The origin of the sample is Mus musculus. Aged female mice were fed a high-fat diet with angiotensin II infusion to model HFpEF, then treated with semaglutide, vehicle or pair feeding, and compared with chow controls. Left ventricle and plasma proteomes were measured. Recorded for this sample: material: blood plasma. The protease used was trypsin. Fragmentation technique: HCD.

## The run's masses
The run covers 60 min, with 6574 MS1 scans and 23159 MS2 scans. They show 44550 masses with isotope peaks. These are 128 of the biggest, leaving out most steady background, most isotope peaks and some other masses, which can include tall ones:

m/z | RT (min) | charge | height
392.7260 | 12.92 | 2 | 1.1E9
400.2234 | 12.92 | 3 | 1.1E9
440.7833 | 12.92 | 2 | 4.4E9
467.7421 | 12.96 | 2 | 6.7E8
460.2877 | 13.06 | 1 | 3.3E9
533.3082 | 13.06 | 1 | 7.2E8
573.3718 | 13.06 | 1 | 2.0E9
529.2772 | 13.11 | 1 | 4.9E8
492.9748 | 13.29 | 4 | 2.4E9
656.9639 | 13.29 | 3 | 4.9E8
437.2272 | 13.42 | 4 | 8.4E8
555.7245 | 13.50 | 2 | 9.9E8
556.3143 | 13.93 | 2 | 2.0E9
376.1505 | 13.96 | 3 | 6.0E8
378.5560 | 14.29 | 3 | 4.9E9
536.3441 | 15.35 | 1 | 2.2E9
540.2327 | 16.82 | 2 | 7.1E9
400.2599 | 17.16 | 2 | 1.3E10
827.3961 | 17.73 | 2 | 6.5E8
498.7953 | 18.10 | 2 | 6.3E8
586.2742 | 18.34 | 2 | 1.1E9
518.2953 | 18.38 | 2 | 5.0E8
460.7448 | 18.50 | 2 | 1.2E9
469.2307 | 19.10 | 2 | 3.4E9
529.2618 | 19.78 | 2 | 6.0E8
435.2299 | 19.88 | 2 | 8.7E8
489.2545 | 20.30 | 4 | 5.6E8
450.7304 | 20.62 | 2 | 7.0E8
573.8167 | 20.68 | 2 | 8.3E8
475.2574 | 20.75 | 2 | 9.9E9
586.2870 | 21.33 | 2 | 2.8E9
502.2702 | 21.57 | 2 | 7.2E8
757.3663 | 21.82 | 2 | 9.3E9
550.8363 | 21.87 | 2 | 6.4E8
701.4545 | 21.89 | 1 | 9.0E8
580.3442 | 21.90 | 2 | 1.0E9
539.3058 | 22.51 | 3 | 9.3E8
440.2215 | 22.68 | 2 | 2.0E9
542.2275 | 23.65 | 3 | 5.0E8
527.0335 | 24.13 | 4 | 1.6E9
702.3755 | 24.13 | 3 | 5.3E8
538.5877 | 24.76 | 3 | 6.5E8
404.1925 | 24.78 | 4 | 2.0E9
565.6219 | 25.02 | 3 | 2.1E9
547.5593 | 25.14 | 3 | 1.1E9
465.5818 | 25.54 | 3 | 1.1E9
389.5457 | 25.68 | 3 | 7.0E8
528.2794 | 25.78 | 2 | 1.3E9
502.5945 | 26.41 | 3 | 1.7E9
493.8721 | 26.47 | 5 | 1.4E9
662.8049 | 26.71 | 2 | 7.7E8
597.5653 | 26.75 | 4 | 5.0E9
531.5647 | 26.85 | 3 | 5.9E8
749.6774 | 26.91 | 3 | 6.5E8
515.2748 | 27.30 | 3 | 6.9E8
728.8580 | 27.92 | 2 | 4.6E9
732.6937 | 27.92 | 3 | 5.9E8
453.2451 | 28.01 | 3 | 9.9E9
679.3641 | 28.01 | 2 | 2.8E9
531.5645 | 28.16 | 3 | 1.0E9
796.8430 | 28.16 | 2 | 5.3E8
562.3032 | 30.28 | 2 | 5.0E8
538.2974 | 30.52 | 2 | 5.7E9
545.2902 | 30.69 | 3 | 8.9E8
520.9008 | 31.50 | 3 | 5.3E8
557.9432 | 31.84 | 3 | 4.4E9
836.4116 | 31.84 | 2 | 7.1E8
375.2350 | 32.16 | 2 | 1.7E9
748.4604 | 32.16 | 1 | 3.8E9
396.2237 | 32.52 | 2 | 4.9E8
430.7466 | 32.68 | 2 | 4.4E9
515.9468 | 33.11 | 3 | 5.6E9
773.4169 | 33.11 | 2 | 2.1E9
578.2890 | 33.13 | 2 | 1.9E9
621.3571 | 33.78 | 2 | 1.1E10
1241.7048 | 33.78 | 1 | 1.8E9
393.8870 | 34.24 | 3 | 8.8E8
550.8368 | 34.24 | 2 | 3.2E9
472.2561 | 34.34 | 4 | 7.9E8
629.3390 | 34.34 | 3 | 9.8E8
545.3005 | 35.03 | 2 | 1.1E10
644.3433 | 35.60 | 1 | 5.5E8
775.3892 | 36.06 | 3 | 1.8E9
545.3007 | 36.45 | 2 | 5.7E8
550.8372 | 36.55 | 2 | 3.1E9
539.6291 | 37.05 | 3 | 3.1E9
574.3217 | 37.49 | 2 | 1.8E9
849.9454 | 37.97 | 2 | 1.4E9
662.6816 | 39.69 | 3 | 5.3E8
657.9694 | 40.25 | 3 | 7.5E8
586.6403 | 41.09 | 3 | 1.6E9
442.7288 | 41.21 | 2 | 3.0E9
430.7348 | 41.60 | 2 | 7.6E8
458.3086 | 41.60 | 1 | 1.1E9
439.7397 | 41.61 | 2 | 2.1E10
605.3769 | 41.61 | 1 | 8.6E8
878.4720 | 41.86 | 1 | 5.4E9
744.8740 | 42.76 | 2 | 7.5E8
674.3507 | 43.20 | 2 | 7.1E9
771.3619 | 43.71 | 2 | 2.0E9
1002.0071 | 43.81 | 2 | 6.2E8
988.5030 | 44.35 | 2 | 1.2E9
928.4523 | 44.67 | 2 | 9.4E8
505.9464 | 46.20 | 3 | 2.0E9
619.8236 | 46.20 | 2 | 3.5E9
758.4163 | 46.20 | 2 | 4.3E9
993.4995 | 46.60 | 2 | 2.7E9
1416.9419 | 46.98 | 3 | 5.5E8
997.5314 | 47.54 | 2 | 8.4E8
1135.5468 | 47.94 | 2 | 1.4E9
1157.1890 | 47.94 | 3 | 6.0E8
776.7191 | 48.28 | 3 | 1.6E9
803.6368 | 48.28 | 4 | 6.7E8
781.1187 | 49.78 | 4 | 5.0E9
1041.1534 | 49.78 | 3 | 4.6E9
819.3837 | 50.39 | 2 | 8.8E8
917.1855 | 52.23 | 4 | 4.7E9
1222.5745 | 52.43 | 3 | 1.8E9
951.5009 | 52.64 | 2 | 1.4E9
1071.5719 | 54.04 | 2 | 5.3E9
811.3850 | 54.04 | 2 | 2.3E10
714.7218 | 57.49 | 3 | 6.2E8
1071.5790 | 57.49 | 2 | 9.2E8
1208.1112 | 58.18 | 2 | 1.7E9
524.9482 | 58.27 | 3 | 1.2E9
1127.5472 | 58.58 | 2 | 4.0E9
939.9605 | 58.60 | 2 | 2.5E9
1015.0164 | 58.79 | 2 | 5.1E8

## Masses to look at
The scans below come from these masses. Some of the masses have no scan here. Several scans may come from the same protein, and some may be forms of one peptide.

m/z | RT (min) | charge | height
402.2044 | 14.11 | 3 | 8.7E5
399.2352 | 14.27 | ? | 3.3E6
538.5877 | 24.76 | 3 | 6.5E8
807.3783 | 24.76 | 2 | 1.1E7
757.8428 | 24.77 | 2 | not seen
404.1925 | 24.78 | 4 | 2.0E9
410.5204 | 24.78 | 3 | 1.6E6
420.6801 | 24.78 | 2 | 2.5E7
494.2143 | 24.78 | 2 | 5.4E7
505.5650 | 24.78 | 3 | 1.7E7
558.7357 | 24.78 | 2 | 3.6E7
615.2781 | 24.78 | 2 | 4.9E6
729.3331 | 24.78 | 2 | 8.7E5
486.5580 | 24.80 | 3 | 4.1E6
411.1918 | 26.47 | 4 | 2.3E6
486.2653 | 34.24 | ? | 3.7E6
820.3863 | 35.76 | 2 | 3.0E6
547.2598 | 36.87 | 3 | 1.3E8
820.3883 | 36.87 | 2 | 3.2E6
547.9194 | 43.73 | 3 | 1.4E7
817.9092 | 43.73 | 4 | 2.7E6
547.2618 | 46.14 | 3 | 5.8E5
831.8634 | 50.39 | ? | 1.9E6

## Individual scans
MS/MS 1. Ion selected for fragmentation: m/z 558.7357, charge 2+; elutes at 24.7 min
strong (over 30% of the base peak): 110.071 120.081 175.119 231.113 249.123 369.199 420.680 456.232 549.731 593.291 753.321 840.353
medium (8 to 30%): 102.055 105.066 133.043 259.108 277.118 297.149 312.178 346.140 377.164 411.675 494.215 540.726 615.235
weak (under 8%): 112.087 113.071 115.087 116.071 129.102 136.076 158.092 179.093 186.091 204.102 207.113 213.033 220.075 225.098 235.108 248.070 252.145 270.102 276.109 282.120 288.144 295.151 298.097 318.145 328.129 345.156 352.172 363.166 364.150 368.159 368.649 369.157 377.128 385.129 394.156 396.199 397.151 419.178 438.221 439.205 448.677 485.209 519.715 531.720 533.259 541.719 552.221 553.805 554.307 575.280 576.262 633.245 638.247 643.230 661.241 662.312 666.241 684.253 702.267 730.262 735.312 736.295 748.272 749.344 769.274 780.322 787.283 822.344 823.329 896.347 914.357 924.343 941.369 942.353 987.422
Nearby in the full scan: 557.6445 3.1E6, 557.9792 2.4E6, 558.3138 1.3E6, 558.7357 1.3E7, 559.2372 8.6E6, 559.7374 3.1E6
Fragment ions:
102.055  a1
110.071  H immonium
112.087  R-NH3 immonium
120.081  F immonium
133.043  C(cam) immonium
158.092  y1-NH3
175.119  y1
207.113  internal FS-CO
220.075  internal SC(+57.02)-CO
225.098  internal HS
235.108  internal FS
248.070  internal SC(+57.02)
249.123  a2
259.108  b2-H2O
270.102  internal C(+57.02)H-CO
277.118  b2
282.120  internal HSG
288.144  y5-H2O(2+)
295.151  y2-NH3
297.149  y5(2+)
298.097  internal C(+57.02)H
312.178  y2
346.140  b3-H2O
352.172  y3-NH3
364.150  b3
368.159  y6-H2O(2+)
368.649  y6-NH3(2+)
369.199  y3
377.164  y6(2+)
385.129  internal SC(+57.02)H
411.675  y7-H2O(2+)
419.178  internal HSGH
420.680  y7(2+)
438.221  y4-H2O
439.205  y4-NH3
456.232  y4
485.209  y8-H2O(2+)
494.215  y8(2+)
549.731  precursor-H2O(2+)
575.280  y5-H2O
576.262  y5-NH3
593.291  y5
633.245  a5
643.230  b5-H2O
661.241  b5
730.262  b6-H2O
735.312  y6-H2O
736.295  y6-NH3
748.272  b6
753.321  y6
787.283  b7-H2O
822.344  y7-H2O
823.329  y7-NH3
840.353  y7
914.357  a8
924.343  b8-H2O
942.353  b8
987.422  y8
Best match: EFSC(+57.02)HSGHR
Confidence in the match: secure, 99%

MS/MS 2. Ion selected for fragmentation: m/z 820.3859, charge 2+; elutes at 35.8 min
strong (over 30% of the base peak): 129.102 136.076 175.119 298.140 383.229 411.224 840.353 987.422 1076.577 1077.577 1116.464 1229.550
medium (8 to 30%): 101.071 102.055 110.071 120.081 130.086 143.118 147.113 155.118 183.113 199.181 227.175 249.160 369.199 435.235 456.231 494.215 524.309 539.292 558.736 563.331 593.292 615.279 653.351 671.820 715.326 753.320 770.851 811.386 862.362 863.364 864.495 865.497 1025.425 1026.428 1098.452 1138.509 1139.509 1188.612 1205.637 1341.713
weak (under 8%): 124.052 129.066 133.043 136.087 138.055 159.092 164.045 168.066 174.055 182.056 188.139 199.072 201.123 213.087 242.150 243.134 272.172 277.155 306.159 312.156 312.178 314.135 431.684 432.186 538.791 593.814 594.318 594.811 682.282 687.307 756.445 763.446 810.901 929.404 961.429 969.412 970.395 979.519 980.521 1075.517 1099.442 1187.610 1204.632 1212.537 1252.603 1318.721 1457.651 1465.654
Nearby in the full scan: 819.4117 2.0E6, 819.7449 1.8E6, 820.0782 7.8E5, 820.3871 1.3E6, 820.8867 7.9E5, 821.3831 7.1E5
Against scan 1, this peptide measures about 523.30 Da heavier. Recurring here: scan 1's y2, y3, y4, y5, y6, y7, y8 and y8(2+). Shifted by that mass: scan 1's b8 to 1465.654 (b13 here).
Fragment ions:
102.055  E immonium
110.071  H immonium
120.081  F immonium
133.043  C(cam) immonium
155.118  a2
175.119  y1
183.113  b2
199.181  internal LL-CO
227.175  internal LL
243.134  internal LE
298.140  b3
312.178  y2
369.199  y3
383.229  a4
411.224  b4
456.231  y4
494.215  y8(2+)
524.309  b5
558.736  y9(2+)
593.292  y5
615.279  y10(2+)
653.351  b6
671.820  y11(2+)
753.320  y6
811.386  precursor-H2O(2+)
840.353  y7
969.412  y8-H2O
970.395  y8-NH3
987.422  y8
1098.452  y9-H2O
1099.442  y9-NH3
1116.464  y9
1229.550  y10
1457.651  y12
1465.654  b13
Best match: (+26.02)-VGDLLEFSC(+57.02)HSGHR
Confidence in the match: favoured, 80%

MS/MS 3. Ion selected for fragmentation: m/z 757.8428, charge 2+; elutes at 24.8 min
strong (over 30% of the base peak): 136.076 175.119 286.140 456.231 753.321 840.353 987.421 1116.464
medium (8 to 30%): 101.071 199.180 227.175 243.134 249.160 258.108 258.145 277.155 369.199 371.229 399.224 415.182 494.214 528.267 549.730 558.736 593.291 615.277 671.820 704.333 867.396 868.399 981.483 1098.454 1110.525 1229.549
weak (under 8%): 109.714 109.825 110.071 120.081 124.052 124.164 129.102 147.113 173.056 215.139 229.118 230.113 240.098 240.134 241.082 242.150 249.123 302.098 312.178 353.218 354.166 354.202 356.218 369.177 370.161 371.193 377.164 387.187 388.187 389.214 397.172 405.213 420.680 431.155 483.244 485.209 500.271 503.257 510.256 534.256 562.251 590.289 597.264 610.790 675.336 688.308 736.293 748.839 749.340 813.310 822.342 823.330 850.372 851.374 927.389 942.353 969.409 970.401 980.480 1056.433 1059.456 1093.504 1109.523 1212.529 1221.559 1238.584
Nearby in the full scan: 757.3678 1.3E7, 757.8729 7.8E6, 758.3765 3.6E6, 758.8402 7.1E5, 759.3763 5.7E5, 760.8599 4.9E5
Relative to scan 1, the neutral mass is about 398.21 Da heavier. The peaks in common include scan 1's y4, y5, y6, y6(2+), y7, y7(2+), y8 and y8(2+). Shifted by that mass: scan 1's b2 to 675.336 (b6 here), b5 to 1059.456 (b9 here).
Fragment ions:
110.071  H immonium
120.081  F immonium
173.056  b2
175.119  y1
199.180  internal LL-CO
215.139  internal LE-CO
227.175  internal LL
229.118  internal DL
243.134  internal LE
258.145  a3
286.140  b3
312.178  y2
356.218  internal LLE
369.199  y3
371.229  a4
377.164  y6(2+)
399.224  b4
420.680  y7(2+)
456.231  y4
485.209  y8-H2O(2+)
494.214  y8(2+)
500.271  a5
510.256  b5-H2O
528.267  b5
549.730  y9-H2O(2+)
558.736  y9(2+)
593.291  y5
615.277  y10(2+)
671.820  y11(2+)
675.336  b6
736.293  y6-NH3
748.839  precursor-H2O(2+)
749.340  precursor-H2O(2+) isotope
753.321  y6
822.342  y7-H2O
823.330  y7-NH3
840.353  y7
969.409  y8-H2O
970.401  y8-NH3
987.421  y8
1059.456  b9
1098.454  y9-H2O
1116.464  y9
1212.529  y10-NH3
1229.549  y10
Best match: GDLLEFSC(+57.02)HSGHR
Confidence in the match: secure, 99%

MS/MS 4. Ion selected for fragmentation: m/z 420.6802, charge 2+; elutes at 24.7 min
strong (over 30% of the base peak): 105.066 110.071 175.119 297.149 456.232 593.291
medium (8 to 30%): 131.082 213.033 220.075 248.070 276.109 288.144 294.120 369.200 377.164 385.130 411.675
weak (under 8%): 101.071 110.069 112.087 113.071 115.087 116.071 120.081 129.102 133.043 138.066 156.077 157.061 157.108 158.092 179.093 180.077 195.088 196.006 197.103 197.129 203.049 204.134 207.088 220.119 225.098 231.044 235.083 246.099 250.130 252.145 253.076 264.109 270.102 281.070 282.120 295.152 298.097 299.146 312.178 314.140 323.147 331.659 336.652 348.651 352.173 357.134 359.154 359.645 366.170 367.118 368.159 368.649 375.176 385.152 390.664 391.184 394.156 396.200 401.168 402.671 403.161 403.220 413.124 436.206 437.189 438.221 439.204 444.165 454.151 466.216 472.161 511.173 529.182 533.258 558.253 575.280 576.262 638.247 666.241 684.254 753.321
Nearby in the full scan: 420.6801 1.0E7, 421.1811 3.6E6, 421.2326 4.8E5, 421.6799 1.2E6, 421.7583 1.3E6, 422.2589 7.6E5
Relative to scan 1, the neutral mass is about 276.11 Da lighter. The two peak together, so the shorter may have broken off the longer in the ion source. Recurring here: scan 1's y1, y2, y3, y4, y5, y5(2+), y6 and y6(2+). Shifted by that mass: scan 1's b5 to 385.130 (b3 here), b6 to 472.161 (b4 here), b8 to 666.241 (b6 here).
Fragment ions:
110.071  H immonium
112.087  R-NH3 immonium
133.043  C(cam) immonium
157.108  y1-H2O
158.092  y1-NH3
175.119  y1
195.088  internal GH
197.103  internal HS-CO
207.088  internal HS-H2O
220.075  a2
225.098  internal HS
248.070  b2
264.109  internal HSG-H2O
270.102  internal C(+57.02)H-CO
282.120  internal HSG
288.144  y5-H2O(2+)
295.152  y2-NH3
297.149  y5(2+)
298.097  internal C(+57.02)H
312.178  y2
352.173  y3-NH3
357.134  a3
367.118  b3-H2O
368.159  y6-H2O(2+)
368.649  y6-NH3(2+)
369.200  y3
377.164  y6(2+)
385.130  b3
411.675  precursor-H2O(2+)
438.221  y4-H2O
439.204  y4-NH3
444.165  a4
454.151  b4-H2O
456.232  y4
472.161  b4
511.173  b5-H2O
529.182  b5
575.280  y5-H2O
576.262  y5-NH3
593.291  y5
638.247  a6
666.241  b6
753.321  y6
Best match: SC(+57.02)HSGHR
Confidence in the match: secure, 99%

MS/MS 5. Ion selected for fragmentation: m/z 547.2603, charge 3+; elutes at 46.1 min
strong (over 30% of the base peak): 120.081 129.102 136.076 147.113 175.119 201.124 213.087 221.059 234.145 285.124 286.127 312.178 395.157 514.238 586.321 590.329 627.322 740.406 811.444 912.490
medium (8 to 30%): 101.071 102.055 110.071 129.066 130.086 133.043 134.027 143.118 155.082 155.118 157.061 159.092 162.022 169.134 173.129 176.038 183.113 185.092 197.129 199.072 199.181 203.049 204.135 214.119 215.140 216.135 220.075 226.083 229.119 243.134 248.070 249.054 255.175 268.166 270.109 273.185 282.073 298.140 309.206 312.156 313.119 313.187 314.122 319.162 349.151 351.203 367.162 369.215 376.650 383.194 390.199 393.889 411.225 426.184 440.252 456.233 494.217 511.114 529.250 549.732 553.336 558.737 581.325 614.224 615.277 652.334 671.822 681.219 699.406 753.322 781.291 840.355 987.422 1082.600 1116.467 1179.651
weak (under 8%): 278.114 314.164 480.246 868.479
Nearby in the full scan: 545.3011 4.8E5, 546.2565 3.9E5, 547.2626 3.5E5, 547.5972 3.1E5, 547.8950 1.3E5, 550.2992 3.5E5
Relative to scan 3, this peptide measures about 125.09 Da heavier. Shared peaks include scan 3's y6, y7, y8, y8(2+), y9, y9(2+), y10(2+) and y11(2+). Moved by the same mass: that scan's b2 to 298.140 (b3 here), b3 to 411.225 (b4 here).
Fragment ions:
102.055  E immonium
110.071  H immonium
120.081  F immonium
133.043  C(cam) immonium
155.118  a2
175.119  y1
183.113  b2
298.140  b3
312.178  y2
411.225  b4
456.233  y4
494.217  y8(2+)
549.732  y9-H2O(2+)
558.737  y9(2+)
615.277  y10(2+)
671.822  y11(2+)
753.322  y6
840.355  y7
987.422  y8
1116.467  y9
Best match: (+26.02)-VGDLLEFSC(+57.02)HSGHR
Confidence in the match: probable, 90%

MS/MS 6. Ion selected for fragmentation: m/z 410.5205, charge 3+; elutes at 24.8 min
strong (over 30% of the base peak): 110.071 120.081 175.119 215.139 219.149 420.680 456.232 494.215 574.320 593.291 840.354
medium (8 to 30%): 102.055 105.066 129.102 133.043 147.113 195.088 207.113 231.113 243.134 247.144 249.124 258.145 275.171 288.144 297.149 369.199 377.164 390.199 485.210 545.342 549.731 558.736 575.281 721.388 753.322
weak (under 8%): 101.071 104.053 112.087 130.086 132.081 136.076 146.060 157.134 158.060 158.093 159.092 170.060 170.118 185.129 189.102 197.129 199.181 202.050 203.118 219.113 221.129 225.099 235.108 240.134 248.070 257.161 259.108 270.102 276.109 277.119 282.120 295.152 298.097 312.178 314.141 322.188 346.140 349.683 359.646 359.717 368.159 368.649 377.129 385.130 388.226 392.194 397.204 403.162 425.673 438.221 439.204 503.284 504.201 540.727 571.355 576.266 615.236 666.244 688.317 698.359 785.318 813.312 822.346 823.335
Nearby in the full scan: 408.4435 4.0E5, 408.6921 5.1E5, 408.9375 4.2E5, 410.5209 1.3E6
Against scan 1, the neutral mass is about 113.08 Da heavier. The two peak together, so the shorter may have broken off the longer in the ion source. Recurring here: that scan's y4, y5, y5(2+), y6, y6(2+), y7, y7(2+) and y8(2+). Moved by the same mass: scan 1's b2 to 390.199 (b3 here).
Fragment ions:
102.055  E immonium
110.071  H immonium
112.087  R-NH3 immonium
120.081  F immonium
133.043  C(cam) immonium
158.093  y1-NH3
175.119  y1
195.088  internal GH
207.113  internal FS-CO
215.139  a2
225.099  internal HS
235.108  internal FS
243.134  b2
248.070  internal SC(+57.02)
249.124  internal EF-CO
259.108  internal EF-H2O
270.102  internal C(+57.02)H-CO
277.119  internal EF
282.120  internal HSG
288.144  y5-H2O(2+)
295.152  y2-NH3
297.149  y5(2+)
298.097  internal C(+57.02)H
312.178  y2
368.159  y6-H2O(2+)
368.649  y6-NH3(2+)
369.199  y3
377.164  y6(2+)
385.130  internal SC(+57.02)H
390.199  b3
420.680  y7(2+)
438.221  y4-H2O
439.204  y4-NH3
456.232  y4
485.210  y8-H2O(2+)
494.215  y8(2+)
549.731  y9-H2O(2+)
558.736  y9(2+)
575.281  y5-H2O
576.266  y5-NH3
593.291  y5
753.322  y6
822.346  y7-H2O
840.354  y7
Best match: LEFSC(+57.02)HSGHR
Confidence in the match: secure, 99%

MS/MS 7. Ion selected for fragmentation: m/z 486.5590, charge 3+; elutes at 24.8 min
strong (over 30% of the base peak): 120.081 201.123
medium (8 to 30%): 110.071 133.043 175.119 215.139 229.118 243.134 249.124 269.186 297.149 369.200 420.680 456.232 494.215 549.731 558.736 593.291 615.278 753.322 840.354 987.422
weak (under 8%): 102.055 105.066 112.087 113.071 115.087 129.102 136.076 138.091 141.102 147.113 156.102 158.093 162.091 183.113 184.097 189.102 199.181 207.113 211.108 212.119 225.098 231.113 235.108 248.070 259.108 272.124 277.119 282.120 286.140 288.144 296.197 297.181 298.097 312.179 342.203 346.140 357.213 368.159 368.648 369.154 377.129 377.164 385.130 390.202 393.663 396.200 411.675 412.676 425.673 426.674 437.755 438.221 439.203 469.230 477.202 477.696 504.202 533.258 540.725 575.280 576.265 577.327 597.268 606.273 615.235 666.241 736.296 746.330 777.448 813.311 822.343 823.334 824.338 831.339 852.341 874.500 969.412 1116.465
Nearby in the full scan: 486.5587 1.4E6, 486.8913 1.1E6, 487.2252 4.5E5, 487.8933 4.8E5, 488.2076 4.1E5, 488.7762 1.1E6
Relative to scan 3, the neutral mass is about 57.02 Da lighter. Recurring here: that scan's y6(2+), y7, y7(2+), y8, y8(2+), y9, y9(2+) and y10(2+). Moved by the same mass: that scan's b3 to 229.118 (b2 here), b4 to 342.203 (b3 here).
Fragment ions:
102.055  E immonium
110.071  H immonium
112.087  R-NH3 immonium
120.081  F immonium
133.043  C(cam) immonium
158.093  y1-NH3
175.119  y1
201.123  a2
207.113  internal FS-CO
211.108  b2-H2O
215.139  internal LE-CO
225.098  internal HS
229.118  b2
235.108  internal FS
243.134  internal LE
248.070  internal SC(+57.02)
249.124  internal EF-CO
259.108  internal EF-H2O
277.119  internal EF
282.120  internal HSG
288.144  y5-H2O(2+)
297.149  y5(2+)
298.097  internal C(+57.02)H
312.179  y2
342.203  b3
368.159  y6-H2O(2+)
368.648  y6-NH3(2+)
369.200  y3
377.164  y6(2+)
385.130  internal SC(+57.02)H
390.202  internal LEF
411.675  y7-H2O(2+)
420.680  y7(2+)
438.221  y4-H2O
439.203  y4-NH3
456.232  y4
494.215  y8(2+)
549.731  y9-H2O(2+)
558.736  y9(2+)
575.280  y5-H2O
576.265  y5-NH3
593.291  y5
606.273  y10-H2O(2+)
615.278  y10(2+)
736.296  y6-NH3
753.322  y6
822.343  y7-H2O
823.334  y7-NH3
840.354  y7
969.412  y8-H2O
987.422  y8
1116.465  y9
Best match: DLLEFSC(+57.02)HSGHR
Confidence in the match: secure, 99%

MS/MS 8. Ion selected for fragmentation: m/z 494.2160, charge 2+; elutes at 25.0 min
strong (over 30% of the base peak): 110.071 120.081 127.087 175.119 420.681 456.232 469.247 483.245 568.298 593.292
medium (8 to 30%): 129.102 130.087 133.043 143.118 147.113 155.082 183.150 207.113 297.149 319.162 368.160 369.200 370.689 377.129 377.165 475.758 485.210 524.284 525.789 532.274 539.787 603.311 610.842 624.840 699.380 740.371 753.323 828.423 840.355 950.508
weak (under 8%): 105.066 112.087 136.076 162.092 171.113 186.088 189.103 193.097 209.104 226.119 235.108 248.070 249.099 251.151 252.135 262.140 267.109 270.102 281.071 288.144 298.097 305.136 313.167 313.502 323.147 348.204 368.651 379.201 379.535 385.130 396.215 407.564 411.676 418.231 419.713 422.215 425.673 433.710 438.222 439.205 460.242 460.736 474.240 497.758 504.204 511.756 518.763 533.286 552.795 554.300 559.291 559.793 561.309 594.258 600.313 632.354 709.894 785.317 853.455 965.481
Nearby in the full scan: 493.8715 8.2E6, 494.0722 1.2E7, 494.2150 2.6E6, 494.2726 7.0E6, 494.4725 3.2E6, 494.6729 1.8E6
Relative to scan 1, this peptide measures about 129.04 Da lighter. The two peak together, so the shorter may have broken off the longer in the ion source. Shared peaks include that scan's y3, y4, y5, y5(2+), y6, y6(2+), y7 and y7(2+). Moved by the same mass: scan 1's b3 to 235.108 (b2 here).
Fragment ions:
110.071  H immonium
112.087  R-NH3 immonium
120.081  F immonium
133.043  C(cam) immonium
175.119  y1
207.113  a2
235.108  b2
248.070  internal SC(+57.02)
270.102  internal C(+57.02)H-CO
288.144  y5-H2O(2+)
297.149  y5(2+)
298.097  internal C(+57.02)H
368.160  y6-H2O(2+)
368.651  y6-NH3(2+)
369.200  y3
377.129  b3-H2O
377.165  y6(2+)
385.130  internal SC(+57.02)H
411.676  y7-H2O(2+)
420.681  y7(2+)
438.222  y4-H2O
439.205  y4-NH3
456.232  y4
485.210  precursor-H2O(2+)
593.292  y5
753.323  y6
840.355  y7
Best match: FSC(+57.02)HSGHR
Confidence in the match: secure, 99%

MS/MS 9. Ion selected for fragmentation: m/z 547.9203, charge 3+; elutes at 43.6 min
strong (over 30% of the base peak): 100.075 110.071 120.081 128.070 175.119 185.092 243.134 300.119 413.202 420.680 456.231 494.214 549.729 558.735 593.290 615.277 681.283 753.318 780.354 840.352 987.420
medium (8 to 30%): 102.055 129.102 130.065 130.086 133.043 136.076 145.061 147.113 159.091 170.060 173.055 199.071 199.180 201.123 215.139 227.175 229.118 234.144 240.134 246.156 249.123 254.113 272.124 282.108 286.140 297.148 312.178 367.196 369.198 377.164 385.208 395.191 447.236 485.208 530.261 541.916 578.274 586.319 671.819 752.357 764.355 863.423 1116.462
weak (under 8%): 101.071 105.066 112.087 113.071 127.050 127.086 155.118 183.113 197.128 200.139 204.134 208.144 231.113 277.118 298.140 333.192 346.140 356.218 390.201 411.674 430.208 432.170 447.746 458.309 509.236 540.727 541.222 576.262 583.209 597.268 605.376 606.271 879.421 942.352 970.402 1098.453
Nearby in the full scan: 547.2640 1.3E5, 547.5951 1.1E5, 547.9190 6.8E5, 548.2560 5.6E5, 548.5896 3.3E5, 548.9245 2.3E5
Relative to scan 5, this peptide measures about 1.98 Da heavier. The peaks in common include scan 5's y6, y7, y8, y8(2+), y9, y9(2+), y10(2+) and y11(2+). Shifted by that mass: scan 5's b2 to 185.092, b3 to 300.119, b4 to 413.202.
Fragment ions:
100.075  a1
102.055  E immonium
110.071  H immonium
112.087  R-NH3 immonium
120.081  F immonium
127.050  internal SG-H2O
128.070  b1
133.043  C(cam) immonium
145.061  internal SG
173.055  internal GD
175.119  y1
185.092  b2
199.180  internal LL-CO
201.123  internal DL-CO
215.139  internal LE-CO
227.175  internal LL
229.118  internal DL
243.134  internal LE
249.123  internal EF-CO
272.124  a3
277.118  internal EF
282.108  b3-H2O
286.140  internal GDL
297.148  y5(2+)
300.119  b3
312.178  y2
356.218  internal LLE
369.198  y3
377.164  y6(2+)
385.208  a4
390.201  internal LEF
395.191  b4-H2O
411.674  y7-H2O(2+)
413.202  b4
420.680  y7(2+)
456.231  y4
485.208  y8-H2O(2+)
494.214  y8(2+)
541.916  precursor-H2O(3+)
549.729  y9-H2O(2+)
558.735  y9(2+)
576.262  y5-NH3
593.290  y5
606.271  y10-H2O(2+)
615.277  y10(2+)
671.819  y11(2+)
753.318  y6
840.352  y7
970.402  y8-NH3
987.420  y8
1098.453  y9-H2O
1116.462  y9
Best match: (+27.99)-VGDLLEFSC(+57.02)HSGHR
Confidence in the match: probable, 85%

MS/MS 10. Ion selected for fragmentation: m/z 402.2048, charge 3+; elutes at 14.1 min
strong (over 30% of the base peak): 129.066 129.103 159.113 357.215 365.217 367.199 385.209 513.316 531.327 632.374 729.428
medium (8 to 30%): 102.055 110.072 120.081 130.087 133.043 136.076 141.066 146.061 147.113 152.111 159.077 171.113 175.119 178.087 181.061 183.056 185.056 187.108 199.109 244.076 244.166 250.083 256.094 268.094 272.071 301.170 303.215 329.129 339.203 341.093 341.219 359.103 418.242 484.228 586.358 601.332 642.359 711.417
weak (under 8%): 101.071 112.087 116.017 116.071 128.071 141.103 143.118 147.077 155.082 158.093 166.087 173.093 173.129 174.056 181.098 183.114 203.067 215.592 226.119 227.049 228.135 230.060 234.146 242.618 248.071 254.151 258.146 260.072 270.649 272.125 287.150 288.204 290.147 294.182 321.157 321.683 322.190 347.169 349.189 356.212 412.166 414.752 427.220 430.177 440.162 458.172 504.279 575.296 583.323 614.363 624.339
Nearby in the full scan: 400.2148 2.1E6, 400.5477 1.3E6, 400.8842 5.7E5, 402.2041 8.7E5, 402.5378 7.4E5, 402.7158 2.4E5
Fragment ions:
102.055  a1
112.087  R-NH3 immonium
129.103  y1-H2O
130.087  y1-NH3
133.043  C(cam) immonium
147.113  y1
152.111  y2(2+)
272.071  b2-H2O
303.215  y2
356.212  y6-H2O(2+)
359.103  b3-H2O
365.217  y6(2+)
385.209  internal SVPT
414.752  y7(2+)
418.242  y3
427.220  internal PTLD
458.172  b4-H2O
513.316  y4-H2O
531.327  y4
583.323  internal PTLDR
614.363  y5-H2O
632.374  y5
711.417  y6-H2O
729.428  y6
Best match: EC(+57.02)SVPTLDRK
Confidence in the match: secure, 99%

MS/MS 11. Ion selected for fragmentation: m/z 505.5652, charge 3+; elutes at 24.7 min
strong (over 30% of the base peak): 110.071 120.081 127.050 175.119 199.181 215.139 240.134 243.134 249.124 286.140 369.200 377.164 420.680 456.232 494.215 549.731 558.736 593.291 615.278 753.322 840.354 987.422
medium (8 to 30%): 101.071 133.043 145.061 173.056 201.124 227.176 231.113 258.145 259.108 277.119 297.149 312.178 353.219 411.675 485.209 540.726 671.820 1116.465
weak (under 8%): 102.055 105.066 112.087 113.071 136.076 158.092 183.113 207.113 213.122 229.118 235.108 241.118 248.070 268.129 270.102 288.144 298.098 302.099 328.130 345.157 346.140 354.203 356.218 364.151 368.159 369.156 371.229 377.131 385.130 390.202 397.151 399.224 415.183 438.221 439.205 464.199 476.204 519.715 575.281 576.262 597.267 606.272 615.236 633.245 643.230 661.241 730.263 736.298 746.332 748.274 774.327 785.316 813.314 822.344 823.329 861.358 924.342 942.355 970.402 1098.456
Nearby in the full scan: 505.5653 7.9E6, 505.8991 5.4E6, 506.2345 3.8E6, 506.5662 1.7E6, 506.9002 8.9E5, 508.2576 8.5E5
Same neutral mass as scan 3, at another charge and at about the same time. Recurring here: scan 3's y7, y7(2+), y8, y8(2+), y9, y9(2+), y10(2+) and y11(2+).
Fragment ions:
102.055  E immonium
110.071  H immonium
112.087  R-NH3 immonium
120.081  F immonium
133.043  C(cam) immonium
145.061  a2
158.092  y1-NH3
173.056  b2
175.119  y1
199.181  internal LL-CO
201.124  internal DL-CO
207.113  internal FS-CO
215.139  internal LE-CO
227.176  internal LL
229.118  internal DL
235.108  internal FS
243.134  internal LE
248.070  internal SC(+57.02)
249.124  internal EF-CO
258.145  a3
259.108  internal EF-H2O
268.129  b3-H2O
270.102  internal C(+57.02)H-CO
277.119  internal EF
286.140  b3
288.144  y5-H2O(2+)
297.149  y5(2+)
298.098  internal C(+57.02)H
312.178  y2
346.140  internal EFS-H2O
356.218  internal LLE
364.151  internal EFS
368.159  y6-H2O(2+)
369.200  y3
371.229  a4
377.164  y6(2+)
385.130  internal SC(+57.02)H
390.202  internal LEF
399.224  b4
411.675  y7-H2O(2+)
420.680  y7(2+)
438.221  y4-H2O
439.205  y4-NH3
456.232  y4
485.209  y8-H2O(2+)
494.215  y8(2+)
549.731  y9-H2O(2+)
558.736  y9(2+)
575.281  y5-H2O
576.262  y5-NH3
593.291  y5
606.272  y10-H2O(2+)
615.278  y10(2+)
671.820  y11(2+)
736.298  y6-NH3
753.322  y6
822.344  y7-H2O
823.329  y7-NH3
840.354  y7
970.402  y8-NH3
987.422  y8
1098.456  y9-H2O
1116.465  y9
Best match: GDLLEFSC(+57.02)HSGHR
Confidence in the match: secure, 99%

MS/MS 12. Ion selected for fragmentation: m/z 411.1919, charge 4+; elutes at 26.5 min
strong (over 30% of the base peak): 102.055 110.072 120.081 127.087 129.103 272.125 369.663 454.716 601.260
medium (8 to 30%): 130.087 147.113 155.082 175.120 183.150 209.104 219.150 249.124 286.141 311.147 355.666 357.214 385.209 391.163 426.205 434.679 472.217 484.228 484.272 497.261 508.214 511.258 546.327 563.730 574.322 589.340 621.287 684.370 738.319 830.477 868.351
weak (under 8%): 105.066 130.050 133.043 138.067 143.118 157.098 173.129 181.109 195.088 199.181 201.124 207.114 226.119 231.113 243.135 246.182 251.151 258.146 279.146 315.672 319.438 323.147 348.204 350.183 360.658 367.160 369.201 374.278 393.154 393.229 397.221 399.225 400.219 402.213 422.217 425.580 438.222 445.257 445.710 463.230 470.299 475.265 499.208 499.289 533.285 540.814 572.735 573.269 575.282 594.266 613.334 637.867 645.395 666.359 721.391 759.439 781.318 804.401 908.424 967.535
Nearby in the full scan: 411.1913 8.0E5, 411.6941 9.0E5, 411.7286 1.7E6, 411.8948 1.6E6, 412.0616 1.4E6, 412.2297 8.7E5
Fragment ions:
102.055  E immonium
110.072  H immonium
120.081  F immonium
129.103  a2
133.043  C(cam) immonium
157.098  b2
175.120  y1
272.125  b3
286.141  internal GDL
311.147  y5(2+)
357.214  a4
369.201  y3
385.209  b4
391.163  y6(2+)
399.225  internal GDLL
434.679  y7(2+)
484.228  y4
499.208  y8-H2O(2+)
508.214  y8(2+)
563.730  y9-H2O(2+)
572.735  y9(2+)
621.287  y5
781.318  y6
868.351  y7
Best match: VGDLLEFSC(+57.02)HS(+27.99)GHR
Confidence in the match: probable, 90%

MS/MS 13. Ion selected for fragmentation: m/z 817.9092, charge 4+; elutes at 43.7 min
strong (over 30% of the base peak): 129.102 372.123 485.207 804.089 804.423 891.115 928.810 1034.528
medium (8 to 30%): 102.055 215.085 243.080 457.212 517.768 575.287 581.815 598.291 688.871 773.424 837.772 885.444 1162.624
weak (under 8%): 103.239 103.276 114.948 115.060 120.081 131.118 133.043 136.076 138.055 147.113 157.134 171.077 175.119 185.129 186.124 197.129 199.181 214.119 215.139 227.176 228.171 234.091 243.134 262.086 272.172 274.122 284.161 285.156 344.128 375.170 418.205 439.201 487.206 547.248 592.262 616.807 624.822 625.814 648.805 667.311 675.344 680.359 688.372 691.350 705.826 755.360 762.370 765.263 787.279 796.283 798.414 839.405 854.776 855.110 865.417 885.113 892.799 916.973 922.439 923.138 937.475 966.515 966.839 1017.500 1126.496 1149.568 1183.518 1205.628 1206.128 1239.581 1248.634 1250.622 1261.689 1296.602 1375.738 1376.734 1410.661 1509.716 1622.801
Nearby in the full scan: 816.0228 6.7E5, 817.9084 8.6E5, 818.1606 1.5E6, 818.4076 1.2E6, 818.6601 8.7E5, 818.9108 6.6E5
Fragment ions:
102.055  E immonium
133.043  C(cam) immonium
136.076  Y immonium
175.119  y1
186.124  internal NV-CO
197.129  internal PV
199.181  internal IL-CO
214.119  internal NV
215.085  a2
215.139  internal EI-CO
227.176  internal IL
228.171  internal VK
234.091  internal C(+57.02)T-CO
243.080  b2
243.134  internal EI
262.086  internal C(+57.02)T
274.122  internal LC(+57.02)
285.156  internal GIN
344.128  a3
372.123  b3
375.170  internal LC(+57.02)T
418.205  y3
457.212  a4
485.207  b4
517.768  y8(2+)
547.248  y4
581.815  y9(2+)
598.291  b5
675.344  y5
688.372  y11(2+)
688.871  y11(2+) isotope
773.424  y13(2+)
804.089  y21(3+)
804.423  y21(3+) isotope
837.772  y22(3+)
891.115  y23(3+)
928.810  y24(3+)
937.475  y7
1017.500  y8-NH3
1034.528  y8
1162.624  y9
1205.628  y21(2+)
1206.128  y21(2+) isotope
1261.689  y10
1375.738  y11
1376.734  y11 isotope
Best match: C(+39.99)VEILC(+57.02)TPPRVENGDGINVKPVYKENER
Confidence in the match: favoured, 75%

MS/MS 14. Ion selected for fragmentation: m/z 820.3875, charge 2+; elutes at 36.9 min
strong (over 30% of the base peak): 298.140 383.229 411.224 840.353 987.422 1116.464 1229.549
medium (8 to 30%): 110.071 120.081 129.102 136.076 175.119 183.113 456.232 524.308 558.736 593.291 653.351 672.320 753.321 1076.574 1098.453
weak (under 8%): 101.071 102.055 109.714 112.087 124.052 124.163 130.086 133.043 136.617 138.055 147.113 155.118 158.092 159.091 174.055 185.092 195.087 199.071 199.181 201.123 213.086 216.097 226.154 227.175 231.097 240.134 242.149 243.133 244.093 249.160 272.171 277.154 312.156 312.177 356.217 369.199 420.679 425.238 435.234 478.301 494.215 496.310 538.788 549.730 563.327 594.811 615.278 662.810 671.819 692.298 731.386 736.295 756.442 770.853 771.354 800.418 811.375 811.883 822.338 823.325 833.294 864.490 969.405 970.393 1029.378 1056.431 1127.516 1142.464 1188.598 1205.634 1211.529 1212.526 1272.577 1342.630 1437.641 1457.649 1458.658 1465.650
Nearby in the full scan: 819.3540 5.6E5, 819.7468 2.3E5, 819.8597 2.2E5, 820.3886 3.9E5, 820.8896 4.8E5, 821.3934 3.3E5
The same neutral mass as scan 5, in a different charge state, but 9 min earlier. Recurring here: that scan's y6, y7, y8, y8(2+), y9, y9(2+), y10(2+) and y11(2+).
Fragment ions:
102.055  E immonium
110.071  H immonium
112.087  R-NH3 immonium
120.081  F immonium
133.043  C(cam) immonium
155.118  a2
158.092  y1-NH3
175.119  y1
183.113  b2
195.087  internal GH
199.181  internal LL-CO
227.175  internal LL
243.133  internal LE
298.140  b3
312.177  y2
356.217  internal LLE
369.199  y3
383.229  a4
411.224  b4
420.679  y7(2+)
456.232  y4
494.215  y8(2+)
496.310  a5
524.308  b5
549.730  y9-H2O(2+)
558.736  y9(2+)
593.291  y5
615.278  y10(2+)
653.351  b6
662.810  y11-H2O(2+)
671.819  y11(2+)
672.320  y11(2+) isotope
736.295  y6-NH3
753.321  y6
800.418  b7
811.375  precursor-H2O(2+)
811.883  precursor-H2O(2+) isotope
822.338  y7-H2O
823.325  y7-NH3
840.353  y7
969.405  y8-H2O
970.393  y8-NH3
987.422  y8
1098.453  y9-H2O
1116.464  y9
1211.529  y10-H2O
1212.526  y10-NH3
1229.549  y10
1342.630  y11
1457.649  y12
1458.658  y12 isotope
1465.650  b13
Best match: (+26.02)-VGDLLEFSC(+57.02)HSGHR
Confidence in the match: probable, 85%

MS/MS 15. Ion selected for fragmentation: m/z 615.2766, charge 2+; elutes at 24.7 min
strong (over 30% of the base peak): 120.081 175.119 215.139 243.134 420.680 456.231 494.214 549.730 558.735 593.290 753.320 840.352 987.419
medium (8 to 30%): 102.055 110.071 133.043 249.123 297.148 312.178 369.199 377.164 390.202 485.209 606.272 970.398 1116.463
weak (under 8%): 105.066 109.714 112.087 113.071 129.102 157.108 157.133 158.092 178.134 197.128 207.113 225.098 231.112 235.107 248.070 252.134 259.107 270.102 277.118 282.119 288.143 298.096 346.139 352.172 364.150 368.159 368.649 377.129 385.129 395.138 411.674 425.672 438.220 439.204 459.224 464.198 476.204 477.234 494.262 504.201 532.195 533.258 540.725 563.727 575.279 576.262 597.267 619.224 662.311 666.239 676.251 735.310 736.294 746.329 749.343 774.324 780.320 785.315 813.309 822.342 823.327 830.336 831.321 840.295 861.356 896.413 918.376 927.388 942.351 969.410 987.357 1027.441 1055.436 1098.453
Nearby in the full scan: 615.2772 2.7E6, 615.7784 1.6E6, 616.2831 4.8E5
The same neutral mass as scan 6, at another charge and at about the same time. The peaks in common include that scan's y5, y5(2+), y6, y6(2+), y7, y7(2+), y8(2+) and y9(2+).
Fragment ions:
102.055  E immonium
110.071  H immonium
112.087  R-NH3 immonium
120.081  F immonium
133.043  C(cam) immonium
157.108  y1-H2O
158.092  y1-NH3
175.119  y1
207.113  internal FS-CO
215.139  a2
225.098  internal HS
235.107  internal FS
243.134  b2
248.070  internal SC(+57.02)
249.123  internal EF-CO
259.107  internal EF-H2O
270.102  internal C(+57.02)H-CO
277.118  internal EF
282.119  internal HSG
288.143  y5-H2O(2+)
297.148  y5(2+)
298.096  internal C(+57.02)H
312.178  y2
346.139  internal EFS-H2O
352.172  y3-NH3
364.150  internal EFS
368.159  y6-H2O(2+)
368.649  y6-NH3(2+)
369.199  y3
377.129  internal FSC(+57.02)-H2O
377.164  y6(2+)
385.129  internal SC(+57.02)H
390.202  b3
395.138  internal FSC(+57.02)
411.674  y7-H2O(2+)
420.680  y7(2+)
438.220  y4-H2O
439.204  y4-NH3
456.231  y4
459.224  b4-H2O
477.234  b4
485.209  y8-H2O(2+)
494.214  y8(2+)
532.195  internal FSC(+57.02)H
549.730  y9-H2O(2+)
558.735  y9(2+)
575.279  y5-H2O
576.262  y5-NH3
593.290  y5
606.272  precursor-H2O(2+)
735.310  y6-H2O
736.294  y6-NH3
746.329  a6
753.320  y6
774.324  b6
822.342  y7-H2O
823.327  y7-NH3
840.352  y7
861.356  b7
918.376  b8
969.410  y8-H2O
970.398  y8-NH3
987.419  y8
1027.441  a9
1055.436  b9
1098.453  y9-H2O
1116.463  y9
Best match: LEFSC(+57.02)HSGHR
Confidence in the match: secure, 99%

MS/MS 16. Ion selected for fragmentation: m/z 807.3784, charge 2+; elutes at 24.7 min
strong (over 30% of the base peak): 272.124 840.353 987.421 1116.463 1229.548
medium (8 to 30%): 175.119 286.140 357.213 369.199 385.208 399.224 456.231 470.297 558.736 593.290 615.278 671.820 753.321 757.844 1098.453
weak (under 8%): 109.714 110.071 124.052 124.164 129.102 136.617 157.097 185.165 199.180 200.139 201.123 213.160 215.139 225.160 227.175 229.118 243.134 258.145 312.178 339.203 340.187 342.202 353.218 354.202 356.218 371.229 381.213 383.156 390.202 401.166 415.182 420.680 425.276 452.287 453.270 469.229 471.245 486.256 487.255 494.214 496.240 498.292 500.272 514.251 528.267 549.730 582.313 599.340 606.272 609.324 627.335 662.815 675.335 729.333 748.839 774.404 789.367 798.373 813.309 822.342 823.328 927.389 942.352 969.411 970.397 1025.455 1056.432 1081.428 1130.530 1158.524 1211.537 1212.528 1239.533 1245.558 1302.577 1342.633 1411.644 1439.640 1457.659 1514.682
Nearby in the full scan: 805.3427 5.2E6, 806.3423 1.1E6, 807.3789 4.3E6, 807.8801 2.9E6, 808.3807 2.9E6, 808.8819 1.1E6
Compared with scan 5, this peptide measures about 26.02 Da lighter. Shared peaks include that scan's y6, y7, y8, y8(2+), y9, y9(2+), y10(2+) and y11(2+). Moved by the same mass: scan 5's b2 to 157.097, b3 to 272.124, b4 to 385.208.
Fragment ions:
110.071  H immonium
129.102  a2
157.097  b2
175.119  y1
199.180  internal LL-CO
201.123  internal DL-CO
215.139  internal LE-CO
227.175  internal LL
229.118  internal DL
243.134  internal LE
272.124  b3
286.140  internal GDL
312.178  y2
342.202  internal DLL
356.218  internal LLE
357.213  a4
369.199  y3
385.208  b4
390.202  internal LEF
399.224  internal GDLL
420.680  y7(2+)
456.231  y4
470.297  a5
471.245  internal DLLE
494.214  y8(2+)
498.292  b5
549.730  y9-H2O(2+)
558.736  y9(2+)
593.290  y5
599.340  a6
606.272  y10-H2O(2+)
609.324  b6-H2O
615.278  y10(2+)
627.335  b6
662.815  y11-H2O(2+)
671.820  y11(2+)
729.333  y12(2+)
748.839  y13-H2O(2+)
753.321  y6
757.844  y13(2+)
774.404  b7
798.373  precursor-H2O(2+)
822.342  y7-H2O
823.328  y7-NH3
840.353  y7
969.411  y8-H2O
970.397  y8-NH3
987.421  y8
1098.453  y9-H2O
1116.463  y9
1130.530  a10
1158.524  b10
1211.537  y10-H2O
1212.528  y10-NH3
1229.548  y10
1245.558  b11
1302.577  b12
1342.633  y11
1411.644  a13
1439.640  b13
1457.659  y12
1514.682  y13
Best match: VGDLLEFSC(+57.02)HSGHR
Confidence in the match: secure, 99%

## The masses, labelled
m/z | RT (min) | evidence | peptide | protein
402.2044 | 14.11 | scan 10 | EC(+57.02)SVPTLDRK | Cfh
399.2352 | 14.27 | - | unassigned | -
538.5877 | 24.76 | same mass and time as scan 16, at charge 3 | VGDLLEFSC(+57.02)HSGHR | Cfh
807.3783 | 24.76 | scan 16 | VGDLLEFSC(+57.02)HSGHR | Cfh
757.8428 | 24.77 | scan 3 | GDLLEFSC(+57.02)HSGHR | Cfh
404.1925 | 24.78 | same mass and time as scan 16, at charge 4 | VGDLLEFSC(+57.02)HSGHR | Cfh
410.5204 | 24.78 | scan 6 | LEFSC(+57.02)HSGHR | Cfh
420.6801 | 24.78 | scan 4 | SC(+57.02)HSGHR | Cfh
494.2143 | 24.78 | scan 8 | FSC(+57.02)HSGHR | Cfh
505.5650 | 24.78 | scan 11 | GDLLEFSC(+57.02)HSGHR | Cfh
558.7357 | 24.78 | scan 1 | EFSC(+57.02)HSGHR | Cfh
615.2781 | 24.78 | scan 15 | LEFSC(+57.02)HSGHR | Cfh
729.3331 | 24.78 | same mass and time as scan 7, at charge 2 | DLLEFSC(+57.02)HSGHR | Cfh
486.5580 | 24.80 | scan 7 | DLLEFSC(+57.02)HSGHR | Cfh
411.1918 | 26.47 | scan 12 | VGDLLEFSC(+57.02)HS(+27.99)GHR | Cfh
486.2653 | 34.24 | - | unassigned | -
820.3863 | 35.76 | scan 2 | (+26.02)-VGDLLEFSC(+57.02)HSGHR (uncertain) | Cfh, if the peptide is right
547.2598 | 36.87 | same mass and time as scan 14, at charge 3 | (+26.02)-VGDLLEFSC(+57.02)HSGHR | Cfh
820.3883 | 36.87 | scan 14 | (+26.02)-VGDLLEFSC(+57.02)HSGHR | Cfh
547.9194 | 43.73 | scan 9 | (+27.99)-VGDLLEFSC(+57.02)HSGHR | Cfh
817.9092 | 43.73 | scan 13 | C(+39.99)VEILC(+57.02)TPPRVENGDGINVKPVYKENER (uncertain) | Cfh, if the peptide is right
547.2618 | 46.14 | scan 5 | (+26.02)-VGDLLEFSC(+57.02)HSGHR | Cfh
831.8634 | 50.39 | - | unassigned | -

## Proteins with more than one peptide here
- Scans 1, 3, 4, 5, 6, 7, 8, 9, 10, 11, 12, 14, 15 and 16: 8 peptides of Complement factor H (Cfh, P06909). These scans cover residues 568-577 and 589-602 of its 1234 residues. Scans 2 and 13 may belong here too.